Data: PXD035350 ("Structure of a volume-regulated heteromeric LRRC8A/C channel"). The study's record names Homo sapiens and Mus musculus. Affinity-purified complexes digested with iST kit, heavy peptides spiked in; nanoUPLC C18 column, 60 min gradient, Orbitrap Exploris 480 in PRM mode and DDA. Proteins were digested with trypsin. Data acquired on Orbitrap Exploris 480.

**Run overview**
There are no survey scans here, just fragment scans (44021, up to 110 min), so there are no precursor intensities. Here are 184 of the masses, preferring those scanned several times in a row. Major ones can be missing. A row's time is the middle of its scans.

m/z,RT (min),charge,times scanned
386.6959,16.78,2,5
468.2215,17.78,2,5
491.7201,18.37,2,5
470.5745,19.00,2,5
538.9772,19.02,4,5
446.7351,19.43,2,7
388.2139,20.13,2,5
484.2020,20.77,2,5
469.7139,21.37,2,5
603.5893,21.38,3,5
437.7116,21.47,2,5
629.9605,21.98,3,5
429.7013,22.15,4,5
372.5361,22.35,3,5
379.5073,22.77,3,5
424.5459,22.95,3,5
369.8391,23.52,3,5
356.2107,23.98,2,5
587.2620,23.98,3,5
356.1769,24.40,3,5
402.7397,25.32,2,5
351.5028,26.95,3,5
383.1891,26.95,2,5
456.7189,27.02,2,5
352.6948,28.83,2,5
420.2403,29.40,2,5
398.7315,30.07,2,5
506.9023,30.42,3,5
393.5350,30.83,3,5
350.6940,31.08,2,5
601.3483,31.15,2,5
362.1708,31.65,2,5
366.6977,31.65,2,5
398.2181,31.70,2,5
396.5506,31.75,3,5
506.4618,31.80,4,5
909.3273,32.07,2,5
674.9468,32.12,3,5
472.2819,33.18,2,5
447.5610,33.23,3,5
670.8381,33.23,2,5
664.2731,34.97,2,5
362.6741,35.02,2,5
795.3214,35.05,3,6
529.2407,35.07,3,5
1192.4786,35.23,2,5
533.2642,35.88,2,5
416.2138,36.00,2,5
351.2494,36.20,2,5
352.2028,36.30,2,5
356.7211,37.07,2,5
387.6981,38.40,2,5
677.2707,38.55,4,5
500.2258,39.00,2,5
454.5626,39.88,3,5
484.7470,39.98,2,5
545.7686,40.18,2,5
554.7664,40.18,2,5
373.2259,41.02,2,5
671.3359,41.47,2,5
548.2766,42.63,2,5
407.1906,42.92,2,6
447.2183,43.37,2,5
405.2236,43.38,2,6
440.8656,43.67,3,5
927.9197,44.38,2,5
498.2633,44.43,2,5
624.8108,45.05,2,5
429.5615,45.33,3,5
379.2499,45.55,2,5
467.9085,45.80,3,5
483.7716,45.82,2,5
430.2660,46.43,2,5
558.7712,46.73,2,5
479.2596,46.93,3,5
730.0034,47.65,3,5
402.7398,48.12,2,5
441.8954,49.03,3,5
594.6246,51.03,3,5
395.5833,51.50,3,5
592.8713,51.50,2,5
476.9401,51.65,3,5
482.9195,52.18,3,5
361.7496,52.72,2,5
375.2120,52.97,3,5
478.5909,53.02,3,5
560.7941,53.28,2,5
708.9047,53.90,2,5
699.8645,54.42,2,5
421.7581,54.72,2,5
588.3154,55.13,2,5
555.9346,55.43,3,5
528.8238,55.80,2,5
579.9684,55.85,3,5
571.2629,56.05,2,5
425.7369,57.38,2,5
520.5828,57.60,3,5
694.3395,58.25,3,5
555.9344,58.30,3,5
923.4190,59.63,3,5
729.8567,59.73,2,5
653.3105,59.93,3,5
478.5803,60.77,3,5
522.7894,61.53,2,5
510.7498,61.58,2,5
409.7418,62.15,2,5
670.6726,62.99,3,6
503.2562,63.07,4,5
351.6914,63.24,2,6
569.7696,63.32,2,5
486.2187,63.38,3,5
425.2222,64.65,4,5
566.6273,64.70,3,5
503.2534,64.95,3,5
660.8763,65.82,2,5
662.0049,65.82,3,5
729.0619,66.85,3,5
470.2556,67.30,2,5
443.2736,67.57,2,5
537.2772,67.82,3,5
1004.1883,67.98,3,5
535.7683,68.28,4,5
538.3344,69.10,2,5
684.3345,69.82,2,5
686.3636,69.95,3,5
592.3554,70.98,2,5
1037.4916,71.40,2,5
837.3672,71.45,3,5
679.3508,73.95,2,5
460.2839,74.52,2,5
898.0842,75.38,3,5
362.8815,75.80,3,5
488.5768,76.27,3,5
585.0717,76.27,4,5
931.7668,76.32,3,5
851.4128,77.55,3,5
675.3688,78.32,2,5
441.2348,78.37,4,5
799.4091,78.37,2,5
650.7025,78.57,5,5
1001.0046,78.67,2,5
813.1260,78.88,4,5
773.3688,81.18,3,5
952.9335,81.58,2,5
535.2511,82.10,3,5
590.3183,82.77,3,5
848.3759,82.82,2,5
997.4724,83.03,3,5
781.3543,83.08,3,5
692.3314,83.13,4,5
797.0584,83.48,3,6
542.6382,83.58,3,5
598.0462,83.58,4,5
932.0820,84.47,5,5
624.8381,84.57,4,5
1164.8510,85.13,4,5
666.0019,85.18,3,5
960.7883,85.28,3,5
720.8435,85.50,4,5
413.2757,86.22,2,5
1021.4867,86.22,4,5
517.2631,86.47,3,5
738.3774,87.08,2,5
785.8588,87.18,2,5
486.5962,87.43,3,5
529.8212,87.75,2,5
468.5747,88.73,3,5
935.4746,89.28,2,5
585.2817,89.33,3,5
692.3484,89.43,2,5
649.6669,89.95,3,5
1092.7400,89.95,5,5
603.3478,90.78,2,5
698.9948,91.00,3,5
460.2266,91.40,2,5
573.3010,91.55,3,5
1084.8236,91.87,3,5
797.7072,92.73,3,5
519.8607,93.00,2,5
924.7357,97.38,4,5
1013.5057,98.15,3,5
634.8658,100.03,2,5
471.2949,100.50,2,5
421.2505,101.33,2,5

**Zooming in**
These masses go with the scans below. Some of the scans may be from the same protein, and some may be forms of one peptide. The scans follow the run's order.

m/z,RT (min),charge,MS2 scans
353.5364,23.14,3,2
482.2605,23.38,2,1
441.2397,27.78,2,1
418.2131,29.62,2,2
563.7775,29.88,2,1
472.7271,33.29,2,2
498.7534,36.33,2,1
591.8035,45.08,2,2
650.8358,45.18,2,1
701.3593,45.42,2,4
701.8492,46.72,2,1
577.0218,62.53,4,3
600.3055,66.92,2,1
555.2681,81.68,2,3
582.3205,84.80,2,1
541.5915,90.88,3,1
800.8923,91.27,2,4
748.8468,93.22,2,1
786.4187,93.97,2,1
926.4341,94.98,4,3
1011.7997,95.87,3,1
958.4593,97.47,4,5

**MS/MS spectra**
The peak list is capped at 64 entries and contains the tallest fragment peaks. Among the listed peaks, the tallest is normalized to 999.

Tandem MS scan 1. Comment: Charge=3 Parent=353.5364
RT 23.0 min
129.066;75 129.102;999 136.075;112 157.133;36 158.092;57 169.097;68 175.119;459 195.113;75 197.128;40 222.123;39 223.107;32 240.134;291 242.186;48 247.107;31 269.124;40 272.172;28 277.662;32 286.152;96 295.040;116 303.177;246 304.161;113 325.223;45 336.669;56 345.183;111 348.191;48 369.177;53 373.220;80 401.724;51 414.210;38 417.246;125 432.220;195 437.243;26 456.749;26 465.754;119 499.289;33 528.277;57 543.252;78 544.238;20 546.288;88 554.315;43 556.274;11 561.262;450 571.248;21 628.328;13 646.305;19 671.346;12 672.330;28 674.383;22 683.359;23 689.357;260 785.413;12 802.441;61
Best match: KGALKEEQR (0.99)
Peak labels: 175.12 is y1+, 303.18 is y2+, 432.22 is y3+, 561.26 is y4+, 689.36 is y5+, 345.18 is y5++, 802.44 is y6+, 401.72 is y6++, 437.24 is y7++, 465.75 is y8++, 158.09 is y1-NH3+, 286.15 is y2-NH3+, 414.21 is y3-H2O+, 543.25 is y4-H2O+, 544.24 is y4-NH3+, 671.35 is y5-H2O+, 672.33 is y5-NH3+, 336.67 is y5-NH3++, 785.41 is y6-NH3+, 456.75 is y8-H2O++, 169.10 is b2-NH3+, 240.13 is b3-NH3+, 129.07 is int. GA, 242.19 is int. LK

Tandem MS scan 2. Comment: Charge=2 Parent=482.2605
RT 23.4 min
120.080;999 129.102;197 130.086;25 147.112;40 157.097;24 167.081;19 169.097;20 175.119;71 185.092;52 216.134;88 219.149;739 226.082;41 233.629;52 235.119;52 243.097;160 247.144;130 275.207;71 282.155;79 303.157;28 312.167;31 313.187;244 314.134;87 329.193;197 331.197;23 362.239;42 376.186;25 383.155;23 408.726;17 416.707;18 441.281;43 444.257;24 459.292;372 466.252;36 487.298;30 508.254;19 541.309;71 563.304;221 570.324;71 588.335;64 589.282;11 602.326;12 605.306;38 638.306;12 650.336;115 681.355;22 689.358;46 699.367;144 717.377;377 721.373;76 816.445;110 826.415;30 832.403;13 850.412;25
Best match: FVEEPSKK (0.99)
Peak labels: 147.11 is y1+, 275.21 is y2+, 362.24 is y3+, 459.29 is y4+, 588.34 is y5+, 717.38 is y6+, 816.45 is y7+, 408.73 is y7++, 247.14 is b2+, 376.19 is b3+, 129.10 is y1-H2O+, 130.09 is y1-NH3+, 441.28 is y4-H2O+, 570.32 is y5-H2O+, 699.37 is y6-H2O+, 219.15 is a2+, 157.10 is int. PS-CO, 167.08 is int. PS-H2O, 185.09 is int. PS, 216.13 is int. SK, 313.19 is int. PSK, 314.13 is int. EPS, 120.08 is Imm-F

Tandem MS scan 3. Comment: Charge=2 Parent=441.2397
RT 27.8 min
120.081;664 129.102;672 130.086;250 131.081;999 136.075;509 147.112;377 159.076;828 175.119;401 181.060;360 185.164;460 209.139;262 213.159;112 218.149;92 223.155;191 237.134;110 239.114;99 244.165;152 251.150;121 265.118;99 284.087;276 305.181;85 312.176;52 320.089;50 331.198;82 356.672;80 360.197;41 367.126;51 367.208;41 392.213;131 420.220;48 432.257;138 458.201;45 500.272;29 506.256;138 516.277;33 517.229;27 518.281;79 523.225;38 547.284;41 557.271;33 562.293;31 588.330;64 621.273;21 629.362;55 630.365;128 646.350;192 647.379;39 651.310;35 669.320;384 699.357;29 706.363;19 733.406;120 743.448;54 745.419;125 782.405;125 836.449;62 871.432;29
Best match: VLYNSSAK (0.99)
Peak labels: 147.11 is y1+, 218.15 is y2+, 305.18 is y3+, 392.21 is y4+, 506.26 is y5+, 669.32 is y6+, 782.41 is y7+, 213.16 is b2+, 129.10 is y1-H2O+, 130.09 is y1-NH3+, 651.31 is y6-H2O+, 185.16 is a2+, 136.08 is Imm-Y

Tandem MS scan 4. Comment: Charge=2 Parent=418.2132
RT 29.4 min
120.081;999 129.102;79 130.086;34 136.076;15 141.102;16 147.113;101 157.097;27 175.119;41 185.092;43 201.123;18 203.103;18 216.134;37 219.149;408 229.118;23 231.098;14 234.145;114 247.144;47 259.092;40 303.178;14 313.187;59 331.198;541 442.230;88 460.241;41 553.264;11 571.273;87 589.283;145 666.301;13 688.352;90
Compared with scan 2, the neutral mass is about 128.09 Da lighter. Shared peaks include scan 2's b2+ and y1+. Moved by the same mass: scan 2's y3+ to 234.15 (y2+ here), y4+ to 331.20 (y3+ here), y5+ to 460.24 (y4+ here), y6+ to 589.28 (y5+ here), y7+ to 688.35 (y6+ here).
Best match: FVEEPSK (0.99)
Peak labels: 147.11 is y1+, 234.15 is y2+, 331.20 is y3+, 460.24 is y4+, 589.28 is y5+, 688.35 is y6+, 247.14 is b2+, 129.10 is y1-H2O+, 130.09 is y1-NH3+, 216.13 is y2-H2O+, 313.19 is y3-H2O+, 442.23 is y4-H2O+, 571.27 is y5-H2O+, 219.15 is a2+, 157.10 is int. PS-CO, 185.09 is int. PS, 201.12 is int. VE-CO, 229.12 is int. VE, 231.10 is int. EE-CO, 259.09 is int. EE, 120.08 is Imm-F

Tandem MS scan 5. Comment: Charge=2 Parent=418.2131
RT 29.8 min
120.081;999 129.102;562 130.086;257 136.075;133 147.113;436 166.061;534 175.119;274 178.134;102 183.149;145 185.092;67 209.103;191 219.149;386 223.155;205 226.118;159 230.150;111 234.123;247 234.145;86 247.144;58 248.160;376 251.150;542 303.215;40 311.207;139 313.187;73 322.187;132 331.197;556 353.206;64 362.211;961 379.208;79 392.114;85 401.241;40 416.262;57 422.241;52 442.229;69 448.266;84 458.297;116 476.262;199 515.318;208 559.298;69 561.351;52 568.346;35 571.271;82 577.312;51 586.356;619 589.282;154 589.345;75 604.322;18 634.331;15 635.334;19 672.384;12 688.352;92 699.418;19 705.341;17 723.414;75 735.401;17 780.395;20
The same precursor as scan 4 and at about the same time. Shared peaks include that scan's b2+, y1+, y2+, y3+, y5+ and y6+.
Best match: FVEEPSK (0.98)
Peak labels: 147.11 is y1+, 234.15 is y2+, 331.20 is y3+, 589.28 is y5+, 688.35 is y6+, 247.14 is b2+, 129.10 is y1-H2O+, 130.09 is y1-NH3+, 313.19 is y3-H2O+, 442.23 is y4-H2O+, 571.27 is y5-H2O+, 219.15 is a2+, 120.08 is Imm-F

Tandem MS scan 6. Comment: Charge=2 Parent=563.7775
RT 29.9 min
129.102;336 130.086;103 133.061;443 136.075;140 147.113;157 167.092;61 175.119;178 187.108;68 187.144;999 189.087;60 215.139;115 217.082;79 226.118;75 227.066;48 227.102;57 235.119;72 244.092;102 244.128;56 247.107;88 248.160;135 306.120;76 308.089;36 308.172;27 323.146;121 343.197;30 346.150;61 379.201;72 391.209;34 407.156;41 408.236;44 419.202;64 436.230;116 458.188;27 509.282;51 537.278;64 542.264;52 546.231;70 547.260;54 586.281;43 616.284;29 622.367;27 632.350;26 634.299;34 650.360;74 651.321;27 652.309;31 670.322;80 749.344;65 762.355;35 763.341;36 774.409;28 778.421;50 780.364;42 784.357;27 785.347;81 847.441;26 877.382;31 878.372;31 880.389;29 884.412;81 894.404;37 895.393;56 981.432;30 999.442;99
Best match: TIQGHLQSEN (0.99)
Peak labels: 133.06 is y1+, 784.36 is y7+, 215.14 is b2+, 343.20 is b3+, 537.28 is b5+, 650.36 is b6+, 778.42 is b7+, 244.09 is y2-H2O+, 894.40 is y8-H2O+, 895.39 is y8-NH3+, 632.35 is b6-H2O+, 847.44 is b8-H2O+, 187.14 is a2+, 509.28 is a5+, 622.37 is a6+, 308.17 is int. GHL, 323.15 is int. QGH, 436.23 is int. IQGH

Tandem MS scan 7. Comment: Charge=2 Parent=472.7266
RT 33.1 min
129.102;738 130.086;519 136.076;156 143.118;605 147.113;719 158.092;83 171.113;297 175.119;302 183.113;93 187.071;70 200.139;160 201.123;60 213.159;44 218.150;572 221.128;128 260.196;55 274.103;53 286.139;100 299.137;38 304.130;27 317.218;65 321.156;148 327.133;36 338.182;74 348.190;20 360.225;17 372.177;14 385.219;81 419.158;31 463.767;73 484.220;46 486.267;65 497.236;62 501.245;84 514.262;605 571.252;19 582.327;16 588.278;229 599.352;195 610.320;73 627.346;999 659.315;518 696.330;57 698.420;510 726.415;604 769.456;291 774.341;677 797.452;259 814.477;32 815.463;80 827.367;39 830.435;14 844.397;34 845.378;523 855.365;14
Best match: VAN[Deamidated]ASYYR (0.99)
Peak labels: 175.12 is y1+, 338.18 is y2+, 501.25 is y3+, 588.28 is y4+, 659.32 is y5+, 774.34 is y6+, 845.38 is y7+, 171.11 is b2+, 286.14 is b3+, 158.09 is y1-NH3+, 321.16 is y2-NH3+, 484.22 is y3-NH3+, 571.25 is y4-NH3+, 827.37 is y7-H2O+, 143.12 is a2+, 274.10 is int. N[Deamidated]AS, 136.08 is Imm-Y

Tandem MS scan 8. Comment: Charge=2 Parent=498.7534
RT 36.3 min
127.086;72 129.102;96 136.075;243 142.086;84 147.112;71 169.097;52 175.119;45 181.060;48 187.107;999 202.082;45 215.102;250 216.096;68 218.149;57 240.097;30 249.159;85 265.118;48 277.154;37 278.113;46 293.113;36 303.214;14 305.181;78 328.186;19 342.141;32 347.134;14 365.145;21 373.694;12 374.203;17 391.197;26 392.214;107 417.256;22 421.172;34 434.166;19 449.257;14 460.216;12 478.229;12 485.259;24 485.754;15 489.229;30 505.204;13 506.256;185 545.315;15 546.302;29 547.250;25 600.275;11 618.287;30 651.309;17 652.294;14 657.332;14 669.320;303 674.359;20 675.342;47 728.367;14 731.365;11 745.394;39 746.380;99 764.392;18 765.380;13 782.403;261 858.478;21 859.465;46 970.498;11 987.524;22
Against scan 3, this peptide measures about 115.03 Da heavier. The peaks in common include that scan's y1+, y2+, y3+, y4+, y5+, y6+ and y7+. Shifted by that mass: that scan's b2+ to 328.19 (b3+ here).
Best match: DVLYNSSAK (0.99)
Peak labels: 147.11 is y1+, 218.15 is y2+, 305.18 is y3+, 392.21 is y4+, 506.26 is y5+, 669.32 is y6+, 782.40 is y7+, 215.10 is b2+, 328.19 is b3+, 129.10 is y1-H2O+, 374.20 is y4-H2O+, 489.23 is y5-NH3+, 651.31 is y6-H2O+, 652.29 is y6-NH3+, 764.39 is y7-H2O+, 765.38 is y7-NH3+, 187.11 is a2+, 202.08 is int. NS, 249.16 is int. LY-CO, 277.15 is int. LY, 278.11 is int. YN, 347.13 is int. YNS-H2O, 365.15 is int. YNS, 391.20 is int. LYN, 478.23 is int. LYNS, 136.08 is Imm-Y

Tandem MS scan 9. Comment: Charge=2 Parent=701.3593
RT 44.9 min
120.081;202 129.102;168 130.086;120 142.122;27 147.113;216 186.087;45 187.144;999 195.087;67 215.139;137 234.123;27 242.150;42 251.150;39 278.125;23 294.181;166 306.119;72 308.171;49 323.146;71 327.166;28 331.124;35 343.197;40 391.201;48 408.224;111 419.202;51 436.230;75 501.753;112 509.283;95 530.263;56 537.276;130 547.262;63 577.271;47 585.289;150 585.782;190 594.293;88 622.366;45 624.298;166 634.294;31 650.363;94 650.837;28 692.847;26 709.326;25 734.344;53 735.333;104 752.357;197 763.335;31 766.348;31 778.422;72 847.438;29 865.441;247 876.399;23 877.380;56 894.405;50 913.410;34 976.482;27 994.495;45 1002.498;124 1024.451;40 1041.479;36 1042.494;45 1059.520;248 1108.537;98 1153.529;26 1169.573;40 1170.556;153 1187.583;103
Against scan 6, this peptide measures about 275.16 Da heavier. The peaks in common include scan 6's b2+, b3+, b5+, b6+ and b7+. Shifted by that mass: scan 6's y1+ to 408.22 (y3+ here), y7+ to 1059.52 (y9+ here).
Best match: TIQGHLQSENFK (0.99)
Peak labels: 147.11 is y1+, 294.18 is y2+, 408.22 is y3+, 624.30 is y5+, 752.36 is y6+, 1002.50 is y8+, 501.75 is y8++, 1059.52 is y9+, 530.26 is y9++, 1187.58 is y10+, 594.29 is y10++, 650.84 is y11++, 215.14 is b2+, 343.20 is b3+, 537.28 is b5+, 650.36 is b6+, 778.42 is b7+, 994.50 is b9+, 1108.54 is b10+, 129.10 is y1-H2O+, 130.09 is y1-NH3+, 391.20 is y3-NH3+, 734.34 is y6-H2O+, 735.33 is y6-NH3+, 1042.49 is y9-NH3+, 1169.57 is y10-H2O+, 1170.56 is y10-NH3+, 585.29 is y10-H2O++, 585.78 is y10-NH3++, 847.44 is b8-H2O+, 976.48 is b9-H2O+, 187.14 is a2+, 509.28 is a5+, 622.37 is a6+, 692.85 is parent-NH3++, 186.09 is int. QG, 195.09 is int. GH, 242.15 is int. IQ, 251.15 is int. HL, 308.17 is int. GHL, 323.15 is int. QGH, 331.12 is int. SEN, 436.23 is int. IQGH, 120.08 is Imm-F

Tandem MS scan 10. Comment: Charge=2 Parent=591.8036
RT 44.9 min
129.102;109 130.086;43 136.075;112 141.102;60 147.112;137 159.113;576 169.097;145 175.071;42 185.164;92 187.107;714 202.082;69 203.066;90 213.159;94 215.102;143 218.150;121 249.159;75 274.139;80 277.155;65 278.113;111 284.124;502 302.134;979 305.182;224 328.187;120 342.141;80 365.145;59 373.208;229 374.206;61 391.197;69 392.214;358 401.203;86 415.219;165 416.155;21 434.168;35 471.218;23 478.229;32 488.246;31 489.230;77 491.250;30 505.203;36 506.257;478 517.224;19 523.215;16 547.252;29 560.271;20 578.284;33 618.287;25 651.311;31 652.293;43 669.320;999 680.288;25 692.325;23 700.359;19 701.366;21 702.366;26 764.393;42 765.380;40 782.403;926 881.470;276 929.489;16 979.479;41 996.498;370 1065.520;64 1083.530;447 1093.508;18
Relative to scan 8, this peptide measures about 186.10 Da heavier. Shared peaks include scan 8's y1+, y2+, y3+, y4+, y5+, y6+ and y7+. Shifted by that mass: scan 8's b2+ to 401.20 (b4+ here).
Best match: VSDVLYNSSAK (0.99)
Peak labels: 147.11 is y1+, 218.15 is y2+, 305.18 is y3+, 392.21 is y4+, 506.26 is y5+, 669.32 is y6+, 782.40 is y7+, 881.47 is y8+, 996.50 is y9+, 1083.53 is y10+, 187.11 is b2+, 302.13 is b3+, 401.20 is b4+, 129.10 is y1-H2O+, 130.09 is y1-NH3+, 374.21 is y4-H2O+, 488.25 is y5-H2O+, 489.23 is y5-NH3+, 651.31 is y6-H2O+, 652.29 is y6-NH3+, 764.39 is y7-H2O+, 765.38 is y7-NH3+, 979.48 is y9-NH3+, 1065.52 is y10-H2O+, 169.10 is b2-H2O+, 284.12 is b3-H2O+, 159.11 is a2+, 274.14 is a3+, 373.21 is a4+, 175.07 is int. SS, 185.16 is int. VL-CO, 202.08 is int. NS, 203.07 is int. SD, 213.16 is int. VL, 215.10 is int. DV, 249.16 is int. LY-CO, 277.16 is int. LY, 278.11 is int. YN, 328.19 is int. DVL, 365.15 is int. YNS, 391.20 is int. LYN, 415.22 is int. SDVL, 478.23 is int. LYNS, 491.25 is int. DVLY, 136.08 is Imm-Y

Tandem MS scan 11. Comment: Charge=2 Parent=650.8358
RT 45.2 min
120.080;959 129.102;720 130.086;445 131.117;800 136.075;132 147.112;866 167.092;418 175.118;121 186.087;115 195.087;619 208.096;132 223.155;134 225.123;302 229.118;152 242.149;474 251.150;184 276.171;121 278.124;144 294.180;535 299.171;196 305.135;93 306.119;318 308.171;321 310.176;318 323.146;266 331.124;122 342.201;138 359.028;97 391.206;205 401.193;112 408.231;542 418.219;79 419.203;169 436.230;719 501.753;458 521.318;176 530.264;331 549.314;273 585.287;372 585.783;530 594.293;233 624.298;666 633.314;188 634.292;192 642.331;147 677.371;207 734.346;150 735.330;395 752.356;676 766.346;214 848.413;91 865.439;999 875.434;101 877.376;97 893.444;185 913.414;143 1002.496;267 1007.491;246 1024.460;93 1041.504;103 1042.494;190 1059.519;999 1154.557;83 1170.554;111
Relative to scan 9, this peptide measures about 101.05 Da lighter. Shared peaks include scan 9's y2+, y5+, y6+, y8+, y8++, y9+, y9++ and y10++. Moved by the same mass: scan 9's b3+ to 242.15 (b2+ here), b5+ to 436.23 (b4+ here), b6+ to 549.31 (b5+ here), b7+ to 677.37 (b6+ here), b9+ to 893.44 (b8+ here).
Best match: IQGHLQSENFK (0.99)
Peak labels: 147.11 is y1+, 294.18 is y2+, 624.30 is y5+, 752.36 is y6+, 865.44 is y7+, 1002.50 is y8+, 501.75 is y8++, 1059.52 is y9+, 530.26 is y9++, 594.29 is y10++, 242.15 is b2+, 299.17 is b3+, 436.23 is b4+, 549.31 is b5+, 677.37 is b6+, 893.44 is b8+, 1007.49 is b9+, 1154.56 is b10+, 129.10 is y1-H2O+, 130.09 is y1-NH3+, 276.17 is y2-H2O+, 734.35 is y6-H2O+, 735.33 is y6-NH3+, 848.41 is y7-NH3+, 1041.50 is y9-H2O+, 1042.49 is y9-NH3+, 1170.55 is y10-NH3+, 585.29 is y10-H2O++, 585.78 is y10-NH3++, 225.12 is b2-NH3+, 418.22 is b4-H2O+, 419.20 is b4-NH3+, 875.43 is b8-H2O+, 521.32 is a5+, 167.09 is int. GH-CO, 186.09 is int. QG, 195.09 is int. GH, 223.16 is int. HL-CO, 251.15 is int. HL, 308.17 is int. GHL, 323.15 is int. QGH, 331.12 is int. SEN, 120.08 is Imm-F

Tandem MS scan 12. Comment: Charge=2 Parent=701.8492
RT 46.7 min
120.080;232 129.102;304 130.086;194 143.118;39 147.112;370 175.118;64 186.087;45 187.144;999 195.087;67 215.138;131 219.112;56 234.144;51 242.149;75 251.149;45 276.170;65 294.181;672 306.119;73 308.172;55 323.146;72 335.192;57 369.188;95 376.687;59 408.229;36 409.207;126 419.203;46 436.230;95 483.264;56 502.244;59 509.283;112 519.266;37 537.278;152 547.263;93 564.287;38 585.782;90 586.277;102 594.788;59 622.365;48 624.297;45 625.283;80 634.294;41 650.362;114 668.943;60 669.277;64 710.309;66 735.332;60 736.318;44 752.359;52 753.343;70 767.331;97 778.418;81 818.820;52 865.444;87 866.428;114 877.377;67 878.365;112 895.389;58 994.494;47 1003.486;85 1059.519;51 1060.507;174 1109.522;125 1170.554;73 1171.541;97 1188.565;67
Against scan 9, this peptide measures about 0.98 Da heavier. Shared peaks include that scan's b2+, b5+, b6+, b7+, b9+, y1+ and y2+. Shifted by that mass: that scan's b10+ to 1109.52, y3+ to 409.21, y5+ to 625.28, y6+ to 753.34, y8+ to 1003.49.
Best match: TIQGHLQSEN[Deamidated]FK (0.99)
Peak labels: 147.11 is y1+, 294.18 is y2+, 409.21 is y3+, 625.28 is y5+, 753.34 is y6+, 866.43 is y7+, 1003.49 is y8+, 502.24 is y8++, 1060.51 is y9+, 1188.57 is y10+, 594.79 is y10++, 215.14 is b2+, 537.28 is b5+, 650.36 is b6+, 778.42 is b7+, 865.44 is b8+, 994.49 is b9+, 1109.52 is b10+, 129.10 is y1-H2O+, 130.09 is y1-NH3+, 276.17 is y2-H2O+, 735.33 is y6-H2O+, 736.32 is y6-NH3+, 1170.55 is y10-H2O+, 1171.54 is y10-NH3+, 585.78 is y10-H2O++, 586.28 is y10-NH3++, 519.27 is b5-H2O+, 187.14 is a2+, 509.28 is a5+, 622.37 is a6+, 186.09 is int. QG, 195.09 is int. GH, 242.15 is int. IQ, 251.15 is int. HL, 308.17 is int. GHL, 323.15 is int. QGH, 436.23 is int. IQGH, 120.08 is Imm-F

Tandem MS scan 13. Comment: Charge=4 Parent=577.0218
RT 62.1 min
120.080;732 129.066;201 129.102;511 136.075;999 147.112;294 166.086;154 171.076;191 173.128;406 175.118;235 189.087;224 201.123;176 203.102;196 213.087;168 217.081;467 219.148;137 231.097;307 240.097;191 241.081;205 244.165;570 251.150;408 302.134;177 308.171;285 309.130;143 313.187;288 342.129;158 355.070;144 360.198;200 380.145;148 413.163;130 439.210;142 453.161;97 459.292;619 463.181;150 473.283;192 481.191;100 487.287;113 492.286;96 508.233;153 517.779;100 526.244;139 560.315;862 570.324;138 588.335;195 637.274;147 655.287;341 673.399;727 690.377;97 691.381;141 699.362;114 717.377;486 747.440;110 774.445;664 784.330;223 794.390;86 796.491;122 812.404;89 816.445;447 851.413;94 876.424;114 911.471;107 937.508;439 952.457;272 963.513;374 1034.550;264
Against scan 2, the neutral mass is about 1341.55 Da heavier. Recurring here: that scan's y1+, y4+, y5+, y6+ and y7+.
Best match: LHGMSEEQETEAFVEEPSKK (0.99)
Peak labels: 147.11 is y1+, 459.29 is y4+, 588.34 is y5+, 717.38 is y6+, 816.45 is y7+, 963.51 is y8+, 1034.55 is y9+, 517.78 is y9++, 251.15 is b2+, 308.17 is b3+, 439.21 is b4+, 526.24 is b5+, 655.29 is b6+, 784.33 is b7+, 129.10 is y1-H2O+, 570.32 is y5-H2O+, 699.36 is y6-H2O+, 508.23 is b5-H2O+, 637.27 is b6-H2O+, 302.13 is int. TEA, 313.19 is int. PSK, 120.08 is Imm-F

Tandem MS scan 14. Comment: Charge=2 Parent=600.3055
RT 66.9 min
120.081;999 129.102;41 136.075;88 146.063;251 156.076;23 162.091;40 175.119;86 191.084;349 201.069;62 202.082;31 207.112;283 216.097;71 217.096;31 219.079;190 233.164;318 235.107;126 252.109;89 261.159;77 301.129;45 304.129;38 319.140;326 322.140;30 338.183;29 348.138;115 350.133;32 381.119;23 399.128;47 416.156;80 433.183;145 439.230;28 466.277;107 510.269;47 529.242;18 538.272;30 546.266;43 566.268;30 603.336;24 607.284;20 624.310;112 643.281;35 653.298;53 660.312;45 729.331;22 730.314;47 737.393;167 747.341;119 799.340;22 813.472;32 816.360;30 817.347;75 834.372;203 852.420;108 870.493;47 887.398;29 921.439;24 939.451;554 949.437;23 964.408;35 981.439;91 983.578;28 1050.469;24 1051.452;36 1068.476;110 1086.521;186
Best match: IFSDLNATYR (0.99)
Peak labels: 175.12 is y1+, 338.18 is y2+, 439.23 is y3+, 510.27 is y4+, 624.31 is y5+, 737.39 is y6+, 852.42 is y7+, 939.45 is y8+, 1086.52 is y9+, 261.16 is b2+, 607.28 is y5-NH3+, 921.44 is y8-H2O+, 233.16 is a2+, 207.11 is int. FS-CO, 217.10 is int. FS-H2O, 235.11 is int. FS, 350.13 is int. FSD, 120.08 is Imm-F, 136.08 is Imm-Y

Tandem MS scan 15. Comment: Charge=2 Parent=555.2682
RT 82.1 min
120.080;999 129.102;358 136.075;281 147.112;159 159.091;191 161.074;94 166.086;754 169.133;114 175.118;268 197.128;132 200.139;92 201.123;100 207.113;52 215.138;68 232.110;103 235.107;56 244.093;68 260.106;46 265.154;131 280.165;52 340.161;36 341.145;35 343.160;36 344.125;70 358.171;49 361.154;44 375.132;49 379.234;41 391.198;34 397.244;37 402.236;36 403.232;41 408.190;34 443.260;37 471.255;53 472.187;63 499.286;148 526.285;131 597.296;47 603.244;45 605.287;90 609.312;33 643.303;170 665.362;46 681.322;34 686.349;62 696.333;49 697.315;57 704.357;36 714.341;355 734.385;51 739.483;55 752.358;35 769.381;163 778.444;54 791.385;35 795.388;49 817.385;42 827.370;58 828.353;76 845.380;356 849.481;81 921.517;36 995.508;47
Best match: KNDIGDAMVF (0.99)
Peak labels: 166.09 is y1+, 265.15 is y2+, 752.36 is y7+, 358.17 is b3+, 471.26 is b4+, 643.30 is b6+, 714.34 is b7+, 845.38 is b8+, 340.16 is b3-H2O+, 341.15 is b3-NH3+, 696.33 is b7-H2O+, 697.32 is b7-NH3+, 827.37 is b8-H2O+, 828.35 is b8-NH3+, 443.26 is a4+, 686.35 is a7+, 817.39 is a8+, 244.09 is int. GDA, 343.16 is int. NDI, 375.13 is int. GDAM, 120.08 is Imm-F

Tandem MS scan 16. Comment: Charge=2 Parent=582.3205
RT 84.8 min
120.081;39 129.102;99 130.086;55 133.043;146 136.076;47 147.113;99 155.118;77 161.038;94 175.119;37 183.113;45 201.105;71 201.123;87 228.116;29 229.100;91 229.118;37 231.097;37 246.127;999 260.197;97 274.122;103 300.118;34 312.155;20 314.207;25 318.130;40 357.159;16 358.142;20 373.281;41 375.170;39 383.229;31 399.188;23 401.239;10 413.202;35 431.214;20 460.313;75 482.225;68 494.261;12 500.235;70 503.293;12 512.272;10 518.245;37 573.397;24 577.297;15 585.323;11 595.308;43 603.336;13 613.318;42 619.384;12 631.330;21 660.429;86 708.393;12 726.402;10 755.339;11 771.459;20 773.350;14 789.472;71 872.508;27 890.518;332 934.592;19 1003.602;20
Best match: C[Carbamidomethyl]ITESLSILK (0.99)
Peak labels: 147.11 is y1+, 260.20 is y2+, 373.28 is y3+, 460.31 is y4+, 573.40 is y5+, 660.43 is y6+, 789.47 is y7+, 890.52 is y8+, 1003.60 is y9+, 274.12 is b2+, 375.17 is b3+, 129.10 is y1-H2O+, 130.09 is y1-NH3+, 771.46 is y7-H2O+, 872.51 is y8-H2O+, 357.16 is b3-H2O+, 773.35 is b7-H2O+, 133.04 is a1+, 246.13 is a2+, 183.11 is int. SL-H2O, 201.12 is int. SL, 231.10 is int. TE, 300.12 is int. TES-H2O, 314.21 is int. LSI, 318.13 is int. TES, 401.24 is int. SLSI, 431.21 is int. ITES

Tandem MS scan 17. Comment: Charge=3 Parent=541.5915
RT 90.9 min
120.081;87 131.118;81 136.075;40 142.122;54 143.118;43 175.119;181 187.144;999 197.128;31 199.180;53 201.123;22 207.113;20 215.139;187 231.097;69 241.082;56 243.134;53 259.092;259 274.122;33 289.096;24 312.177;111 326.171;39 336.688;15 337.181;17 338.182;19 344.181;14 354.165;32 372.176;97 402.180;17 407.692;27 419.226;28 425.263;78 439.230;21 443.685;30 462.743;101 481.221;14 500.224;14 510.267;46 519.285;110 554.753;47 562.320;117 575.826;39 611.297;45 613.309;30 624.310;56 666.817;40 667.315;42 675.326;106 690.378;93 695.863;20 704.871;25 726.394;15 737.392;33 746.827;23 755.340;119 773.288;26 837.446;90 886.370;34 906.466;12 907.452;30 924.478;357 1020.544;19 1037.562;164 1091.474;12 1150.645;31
Relative to scan 14, the neutral mass is about 423.16 Da heavier. Recurring here: that scan's y1+, y2+, y3+, y4+, y5+ and y6+.
Best match: LC[Carbamidomethyl]QIFSDLNATYR with a sodium ion in place of a proton (+21.982 Da); the site is not settled (0.90)
Peak labels: 175.12 is y1+, 338.18 is y2+, 439.23 is y3+, 510.27 is y4+, 624.31 is y5+, 737.39 is y6+, 481.22 is y8++, 554.75 is y9++, 611.30 is y10++, 675.33 is y11++, 755.34 is y12++, 274.12 is b2+, 402.18 is b3+, 886.37 is b7+, 1091.47 is y9-NH3+, 666.82 is y11-NH3++, 746.83 is y12-NH3++, 120.08 is Imm-F, 136.08 is Imm-Y, 667.32 is y11-NH3++ 13C

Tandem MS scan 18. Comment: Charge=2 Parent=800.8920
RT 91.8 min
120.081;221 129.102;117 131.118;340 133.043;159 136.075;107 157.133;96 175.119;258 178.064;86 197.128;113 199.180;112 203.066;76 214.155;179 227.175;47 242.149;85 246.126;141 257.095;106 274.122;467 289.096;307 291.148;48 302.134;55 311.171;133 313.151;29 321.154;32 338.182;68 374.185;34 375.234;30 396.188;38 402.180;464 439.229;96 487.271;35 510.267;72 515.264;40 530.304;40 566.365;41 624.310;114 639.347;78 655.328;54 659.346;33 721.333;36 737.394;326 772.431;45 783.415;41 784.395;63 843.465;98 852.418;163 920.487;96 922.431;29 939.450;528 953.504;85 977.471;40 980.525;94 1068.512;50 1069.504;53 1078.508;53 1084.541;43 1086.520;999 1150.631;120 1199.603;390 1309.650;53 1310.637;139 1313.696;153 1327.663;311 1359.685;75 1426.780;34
Against scan 17, this peptide measures about 21.98 Da lighter. The peaks in common include that scan's b2+, b3+, y1+, y2+, y3+, y4+, y5+ and y6+.
Best match: LC[Carbamidomethyl]QIFSDLNATYR (0.99)
Peak labels: 175.12 is y1+, 338.18 is y2+, 439.23 is y3+, 510.27 is y4+, 624.31 is y5+, 737.39 is y6+, 852.42 is y7+, 939.45 is y8+, 1086.52 is y9+, 1199.60 is y10+, 1327.66 is y11+, 274.12 is b2+, 402.18 is b3+, 515.26 is b4+, 977.47 is b8+, 321.15 is y2-NH3+, 922.43 is y8-NH3+, 1068.51 is y9-H2O+, 1069.50 is y9-NH3+, 1309.65 is y11-H2O+, 1310.64 is y11-NH3+, 655.33 is y11-H2O++, 246.13 is a2+, 374.19 is a3+, 487.27 is a4+, 203.07 is int. SD, 214.16 is int. QI-CO, 242.15 is int. QI, 289.10 is int. C[Carbamidomethyl]Q, 120.08 is Imm-F, 133.04 is Imm-C(cam), 136.08 is Imm-Y

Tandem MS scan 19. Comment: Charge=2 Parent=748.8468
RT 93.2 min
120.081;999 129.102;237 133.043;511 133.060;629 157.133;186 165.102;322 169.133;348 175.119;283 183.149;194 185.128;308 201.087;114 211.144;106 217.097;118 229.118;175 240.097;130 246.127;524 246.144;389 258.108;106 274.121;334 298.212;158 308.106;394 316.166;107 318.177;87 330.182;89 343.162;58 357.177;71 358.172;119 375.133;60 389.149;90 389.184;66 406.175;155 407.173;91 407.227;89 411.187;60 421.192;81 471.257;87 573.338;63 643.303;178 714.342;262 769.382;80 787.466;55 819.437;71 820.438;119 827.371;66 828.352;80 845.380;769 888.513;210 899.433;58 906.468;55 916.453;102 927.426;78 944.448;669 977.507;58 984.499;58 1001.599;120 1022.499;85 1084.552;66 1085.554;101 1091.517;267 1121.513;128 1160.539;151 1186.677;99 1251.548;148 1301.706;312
Relative to scan 15, this peptide measures about 387.16 Da heavier. Shared peaks include that scan's b3+, b4+, b6+, b7+ and b8+.
Best match: KNDIGDAMVFC[Carbamidomethyl]LN (0.99)
Peak labels: 133.06 is y1+, 246.14 is y2+, 406.18 is y3+, 358.17 is b3+, 471.26 is b4+, 643.30 is b6+, 714.34 is b7+, 845.38 is b8+, 944.45 is b9+, 1091.52 is b10+, 1251.55 is b11+, 229.12 is y2-NH3+, 389.15 is y3-NH3+, 1121.51 is y10-H2O+, 827.37 is b8-H2O+, 828.35 is b8-NH3+, 927.43 is b9-NH3+, 916.45 is a9+, 246.13 is int. C[Carbamidomethyl]L-CO, 274.12 is int. C[Carbamidomethyl]L, 308.11 is int. FC[Carbamidomethyl], 343.16 is int. NDI, 357.18 is int. IGDA, 375.13 is int. GDAM, 407.17 is int. VFC[Carbamidomethyl], 421.19 is int. FC[Carbamidomethyl]L, 120.08 is Imm-F, 133.04 is Imm-C(cam)

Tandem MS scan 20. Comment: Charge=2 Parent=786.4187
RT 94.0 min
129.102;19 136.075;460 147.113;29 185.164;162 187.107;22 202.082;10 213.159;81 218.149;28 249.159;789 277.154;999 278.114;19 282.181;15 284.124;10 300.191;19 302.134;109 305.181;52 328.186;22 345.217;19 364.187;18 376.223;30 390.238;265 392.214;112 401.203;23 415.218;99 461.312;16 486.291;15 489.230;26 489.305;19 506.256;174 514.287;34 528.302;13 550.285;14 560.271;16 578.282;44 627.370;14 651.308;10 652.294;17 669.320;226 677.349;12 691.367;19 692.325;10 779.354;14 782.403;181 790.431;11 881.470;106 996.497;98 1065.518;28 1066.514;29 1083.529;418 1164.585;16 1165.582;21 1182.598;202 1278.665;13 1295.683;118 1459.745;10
Relative to scan 10, this peptide measures about 389.23 Da heavier. Shared peaks include scan 10's y3+, y4+, y5+, y6+, y7+, y8+, y9+ and y10+. Moved by the same mass: that scan's b3+ to 691.37 (b6+ here), b4+ to 790.43 (b7+ here).
Best match: LYLVSDVLYNSSAK (0.99)
Peak labels: 147.11 is y1+, 218.15 is y2+, 305.18 is y3+, 392.21 is y4+, 506.26 is y5+, 669.32 is y6+, 782.40 is y7+, 881.47 is y8+, 996.50 is y9+, 1083.53 is y10+, 1182.60 is y11+, 1295.68 is y12+, 277.15 is b2+, 390.24 is b3+, 489.31 is b4+, 691.37 is b6+, 790.43 is b7+, 129.10 is y1-H2O+, 489.23 is y5-NH3+, 651.31 is y6-H2O+, 652.29 is y6-NH3+, 1065.52 is y10-H2O+, 1164.59 is y11-H2O+, 1278.67 is y12-NH3+, 249.16 is a2+, 461.31 is a4+, 185.16 is int. LV-CO, 187.11 is int. VS, 202.08 is int. NS, 213.16 is int. LV, 278.11 is int. YN, 282.18 is int. LVS-H2O, 284.12 is int. VSD-H2O, 300.19 is int. LVS, 302.13 is int. VSD, 328.19 is int. DVL, 376.22 is int. YLV, 401.20 is int. VSDV, 415.22 is int. LVSD, 136.08 is Imm-Y, 1066.51 is y10-H2O+ 13C, 1165.58 is y11-H2O+ 13C

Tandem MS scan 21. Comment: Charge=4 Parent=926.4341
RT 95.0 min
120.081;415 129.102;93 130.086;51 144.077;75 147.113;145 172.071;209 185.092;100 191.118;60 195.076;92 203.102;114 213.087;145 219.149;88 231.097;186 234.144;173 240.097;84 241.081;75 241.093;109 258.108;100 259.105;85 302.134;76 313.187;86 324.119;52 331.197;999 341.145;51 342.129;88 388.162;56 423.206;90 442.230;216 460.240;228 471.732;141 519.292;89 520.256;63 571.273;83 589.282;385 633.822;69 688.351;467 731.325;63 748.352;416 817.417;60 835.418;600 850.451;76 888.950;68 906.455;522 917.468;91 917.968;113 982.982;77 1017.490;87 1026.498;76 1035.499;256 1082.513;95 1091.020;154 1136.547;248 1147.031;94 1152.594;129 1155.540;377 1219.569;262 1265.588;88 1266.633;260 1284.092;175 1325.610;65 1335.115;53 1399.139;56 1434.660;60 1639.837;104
Relative to scan 4, the neutral mass is about 2867.30 Da heavier. Recurring here: that scan's y1+, y2+, y3+, y4+, y5+ and y6+.
Best match: NGSFWRPPPLNPYLHGMSEEQETEAFVEEPSK (0.99)
Peak labels: 147.11 is y1+, 234.14 is y2+, 331.20 is y3+, 460.24 is y4+, 589.28 is y5+, 688.35 is y6+, 835.42 is y7+, 906.46 is y8+, 1035.50 is y9+, 1136.55 is y10+, 1265.59 is y11+, 172.07 is b2+, 259.11 is b3+, 748.35 is b6+, 423.21 is b7++, 471.73 is b8++, 520.26 is b9++, 1152.59 is b10+, 1266.63 is b11+, 633.82 is b11++, 1639.84 is b14+, 888.95 is b15++, 917.47 is b16++, 982.98 is b17++, 1026.50 is b18++, 1091.02 is b19++, 1155.54 is b20++, 1219.57 is b21++, 1284.09 is b22++, 1399.14 is b24++, 1434.66 is b25++, 129.10 is y1-H2O+, 130.09 is y1-NH3+, 313.19 is y3-H2O+, 442.23 is y4-H2O+, 571.27 is y5-H2O+, 1017.49 is y9-H2O+, 241.09 is b3-H2O+, 388.16 is b4-H2O+, 731.33 is b6-NH3+, 1082.51 is b19-NH3++, 1147.03 is b20-NH3++, 1325.61 is b23-H2O++, 144.08 is a2+, 185.09 is int. PS, 203.10 is int. ET-CO, 213.09 is int. ET-H2O, 231.10 is int. ET, 240.10 is int. EQ-H2O, 258.11 is int. EQ, 302.13 is int. TEA, 519.29 is int. PPPLN, 120.08 is Imm-F, 917.97 is b16++ 13C

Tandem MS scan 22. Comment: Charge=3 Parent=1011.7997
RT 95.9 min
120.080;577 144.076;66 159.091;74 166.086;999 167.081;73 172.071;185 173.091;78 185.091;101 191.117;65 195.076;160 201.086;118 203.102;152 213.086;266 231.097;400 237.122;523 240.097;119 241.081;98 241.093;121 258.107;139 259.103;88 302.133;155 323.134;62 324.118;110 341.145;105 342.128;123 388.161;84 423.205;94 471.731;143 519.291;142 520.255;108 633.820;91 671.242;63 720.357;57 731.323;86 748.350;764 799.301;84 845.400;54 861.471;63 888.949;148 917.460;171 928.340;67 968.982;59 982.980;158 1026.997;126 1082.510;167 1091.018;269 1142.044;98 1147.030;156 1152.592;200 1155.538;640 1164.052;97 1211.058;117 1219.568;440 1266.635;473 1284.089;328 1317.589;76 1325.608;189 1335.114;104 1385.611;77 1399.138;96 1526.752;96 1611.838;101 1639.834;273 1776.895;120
Against scan 21, the neutral mass is about 669.33 Da lighter. Recurring here: that scan's b15++, b16++, b17++, b19++, b20++, b21++, b22++ and b24++. Shifted by that mass: scan 21's y7+ to 166.09 (y1+ here), y8+ to 237.12 (y2+ here).
Best match: NGSFWRPPPLNPYLHGMSEEQETEAF (0.99)
Peak labels: 166.09 is y1+, 237.12 is y2+, 172.07 is b2+, 259.10 is b3+, 748.35 is b6+, 845.40 is b7+, 423.21 is b7++, 471.73 is b8++, 520.26 is b9++, 1152.59 is b10+, 1266.64 is b11+, 633.82 is b11++, 1526.75 is b13+, 1639.83 is b14+, 1776.90 is b15+, 888.95 is b15++, 917.46 is b16++, 982.98 is b17++, 1091.02 is b19++, 1155.54 is b20++, 1219.57 is b21++, 1284.09 is b22++, 1399.14 is b24++, 241.09 is b3-H2O+, 388.16 is b4-H2O+, 731.32 is b6-NH3+, 1082.51 is b19-NH3++, 1147.03 is b20-NH3++, 1211.06 is b21-NH3++, 1325.61 is b23-H2O++, 144.08 is a2+, 720.36 is a6+, 1611.84 is a14+, 173.09 is int. EA-CO, 201.09 is int. EA, 203.10 is int. ET-CO, 213.09 is int. ET-H2O, 231.10 is int. ET, 240.10 is int. EQ-H2O, 258.11 is int. EQ, 302.13 is int. TEA, 519.29 is int. PPPLN, 120.08 is Imm-F, 159.09 is Imm-W

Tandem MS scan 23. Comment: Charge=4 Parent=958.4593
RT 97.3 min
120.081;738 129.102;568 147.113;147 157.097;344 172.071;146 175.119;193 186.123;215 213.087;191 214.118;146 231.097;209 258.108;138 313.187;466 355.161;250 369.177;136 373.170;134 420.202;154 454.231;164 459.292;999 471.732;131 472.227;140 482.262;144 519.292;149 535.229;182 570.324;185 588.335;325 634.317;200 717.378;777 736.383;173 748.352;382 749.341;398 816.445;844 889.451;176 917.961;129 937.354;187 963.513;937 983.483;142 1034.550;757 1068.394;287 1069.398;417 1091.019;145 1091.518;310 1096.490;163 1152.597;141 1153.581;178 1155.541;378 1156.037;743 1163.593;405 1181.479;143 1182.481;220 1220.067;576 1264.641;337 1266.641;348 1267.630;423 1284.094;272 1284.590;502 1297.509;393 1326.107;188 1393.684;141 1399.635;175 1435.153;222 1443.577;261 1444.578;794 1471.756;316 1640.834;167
Against scan 21, this peptide measures about 128.10 Da heavier. Recurring here: scan 21's b6+, b8++, b10+, b11+, b19++, b20++, b22++ and y1+. Moved by the same mass: scan 21's y3+ to 459.29 (y4+ here), y4+ to 588.34 (y5+ here), y5+ to 717.38 (y6+ here), y6+ to 816.45 (y7+ here), y7+ to 963.51 (y8+ here).
Best match: NGSFWRPPPLNPYLHGMSEEQETEAFVEEPSKK (0.99)
Peak labels: 147.11 is y1+, 459.29 is y4+, 588.34 is y5+, 717.38 is y6+, 816.45 is y7+, 963.51 is y8+, 482.26 is y8++, 1034.55 is y9+, 1163.59 is y10+, 1264.64 is y11+, 1393.68 is y12+, 1096.49 is y19++, 172.07 is b2+, 748.35 is b6+, 471.73 is b8++, 1152.60 is b10+, 1266.64 is b11+, 1091.02 is b19++, 1155.54 is b20++, 1284.09 is b22++, 129.10 is y1-H2O+, 570.32 is y5-H2O+, 1326.11 is b23-NH3++, 213.09 is int. ET-H2O, 231.10 is int. ET, 258.11 is int. EQ, 313.19 is int. PSK, 519.29 is int. PPPLN, 120.08 is Imm-F, 1091.52 is b19++ 13C, 1156.04 is b20++ 13C, 1284.59 is b22++ 13C
Likely interfering peptide: GVESVFDIMEMEDEER, 2+, precursor 957.91. Ions: 157.10 is b2+, 175.12 is y1+, 373.17 is b4+, 937.35 is y7+, 1068.39 is y8+, 1181.48 is y9+, 1443.58 is y11+

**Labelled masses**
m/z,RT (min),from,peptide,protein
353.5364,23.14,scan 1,KGALKEEQR,U2SURP
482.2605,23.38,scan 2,FVEEPSKK,U2SURP
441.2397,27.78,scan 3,VLYNSSAK,U2SURP
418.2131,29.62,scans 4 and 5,FVEEPSK,U2SURP
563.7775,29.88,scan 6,TIQGHLQSEN,U2SURP
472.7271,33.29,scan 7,VAN[Deamidated]ASYYR,U2SURP
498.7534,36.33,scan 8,DVLYNSSAK,U2SURP
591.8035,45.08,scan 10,VSDVLYNSSAK,U2SURP
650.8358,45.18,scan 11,IQGHLQSENFK,U2SURP
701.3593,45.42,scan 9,TIQGHLQSENFK,U2SURP
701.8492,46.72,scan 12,TIQGHLQSEN[Deamidated]FK,U2SURP
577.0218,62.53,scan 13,LHGMSEEQETEAFVEEPSKK,U2SURP
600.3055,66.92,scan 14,IFSDLNATYR,U2SURP
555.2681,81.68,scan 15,KNDIGDAMVF,U2SURP
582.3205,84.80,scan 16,C[Carbamidomethyl]ITESLSILK,U2SURP
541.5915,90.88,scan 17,LC[Carbamidomethyl]QIFSDLNATYR with a sodium ion in place of a proton (+21.982 Da) (unlocalised),U2SURP
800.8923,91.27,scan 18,LC[Carbamidomethyl]QIFSDLNATYR,U2SURP
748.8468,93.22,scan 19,KNDIGDAMVFC[Carbamidomethyl]LN,U2SURP
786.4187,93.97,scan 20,LYLVSDVLYNSSAK,U2SURP
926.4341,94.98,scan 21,NGSFWRPPPLNPYLHGMSEEQETEAFVEEPSK,U2SURP
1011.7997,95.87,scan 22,NGSFWRPPPLNPYLHGMSEEQETEAF,U2SURP
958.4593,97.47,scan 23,NGSFWRPPPLNPYLHGMSEEQETEAFVEEPSKK,U2SURP

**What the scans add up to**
- Scans 1, 2, 3, 4, 5, 6, 7, 8, 9, 10, 11, 12, 13, 14, 15, 16, 17, 18, 19, 20, 21, 22 and 23: 20 peptides of U2 snRNP-associated SURP motif-containing protein (U2SURP, O15042). These scans cover residues 499-539, 553-565, 576-585, 595-616 and 623-647 of its 1029 residues.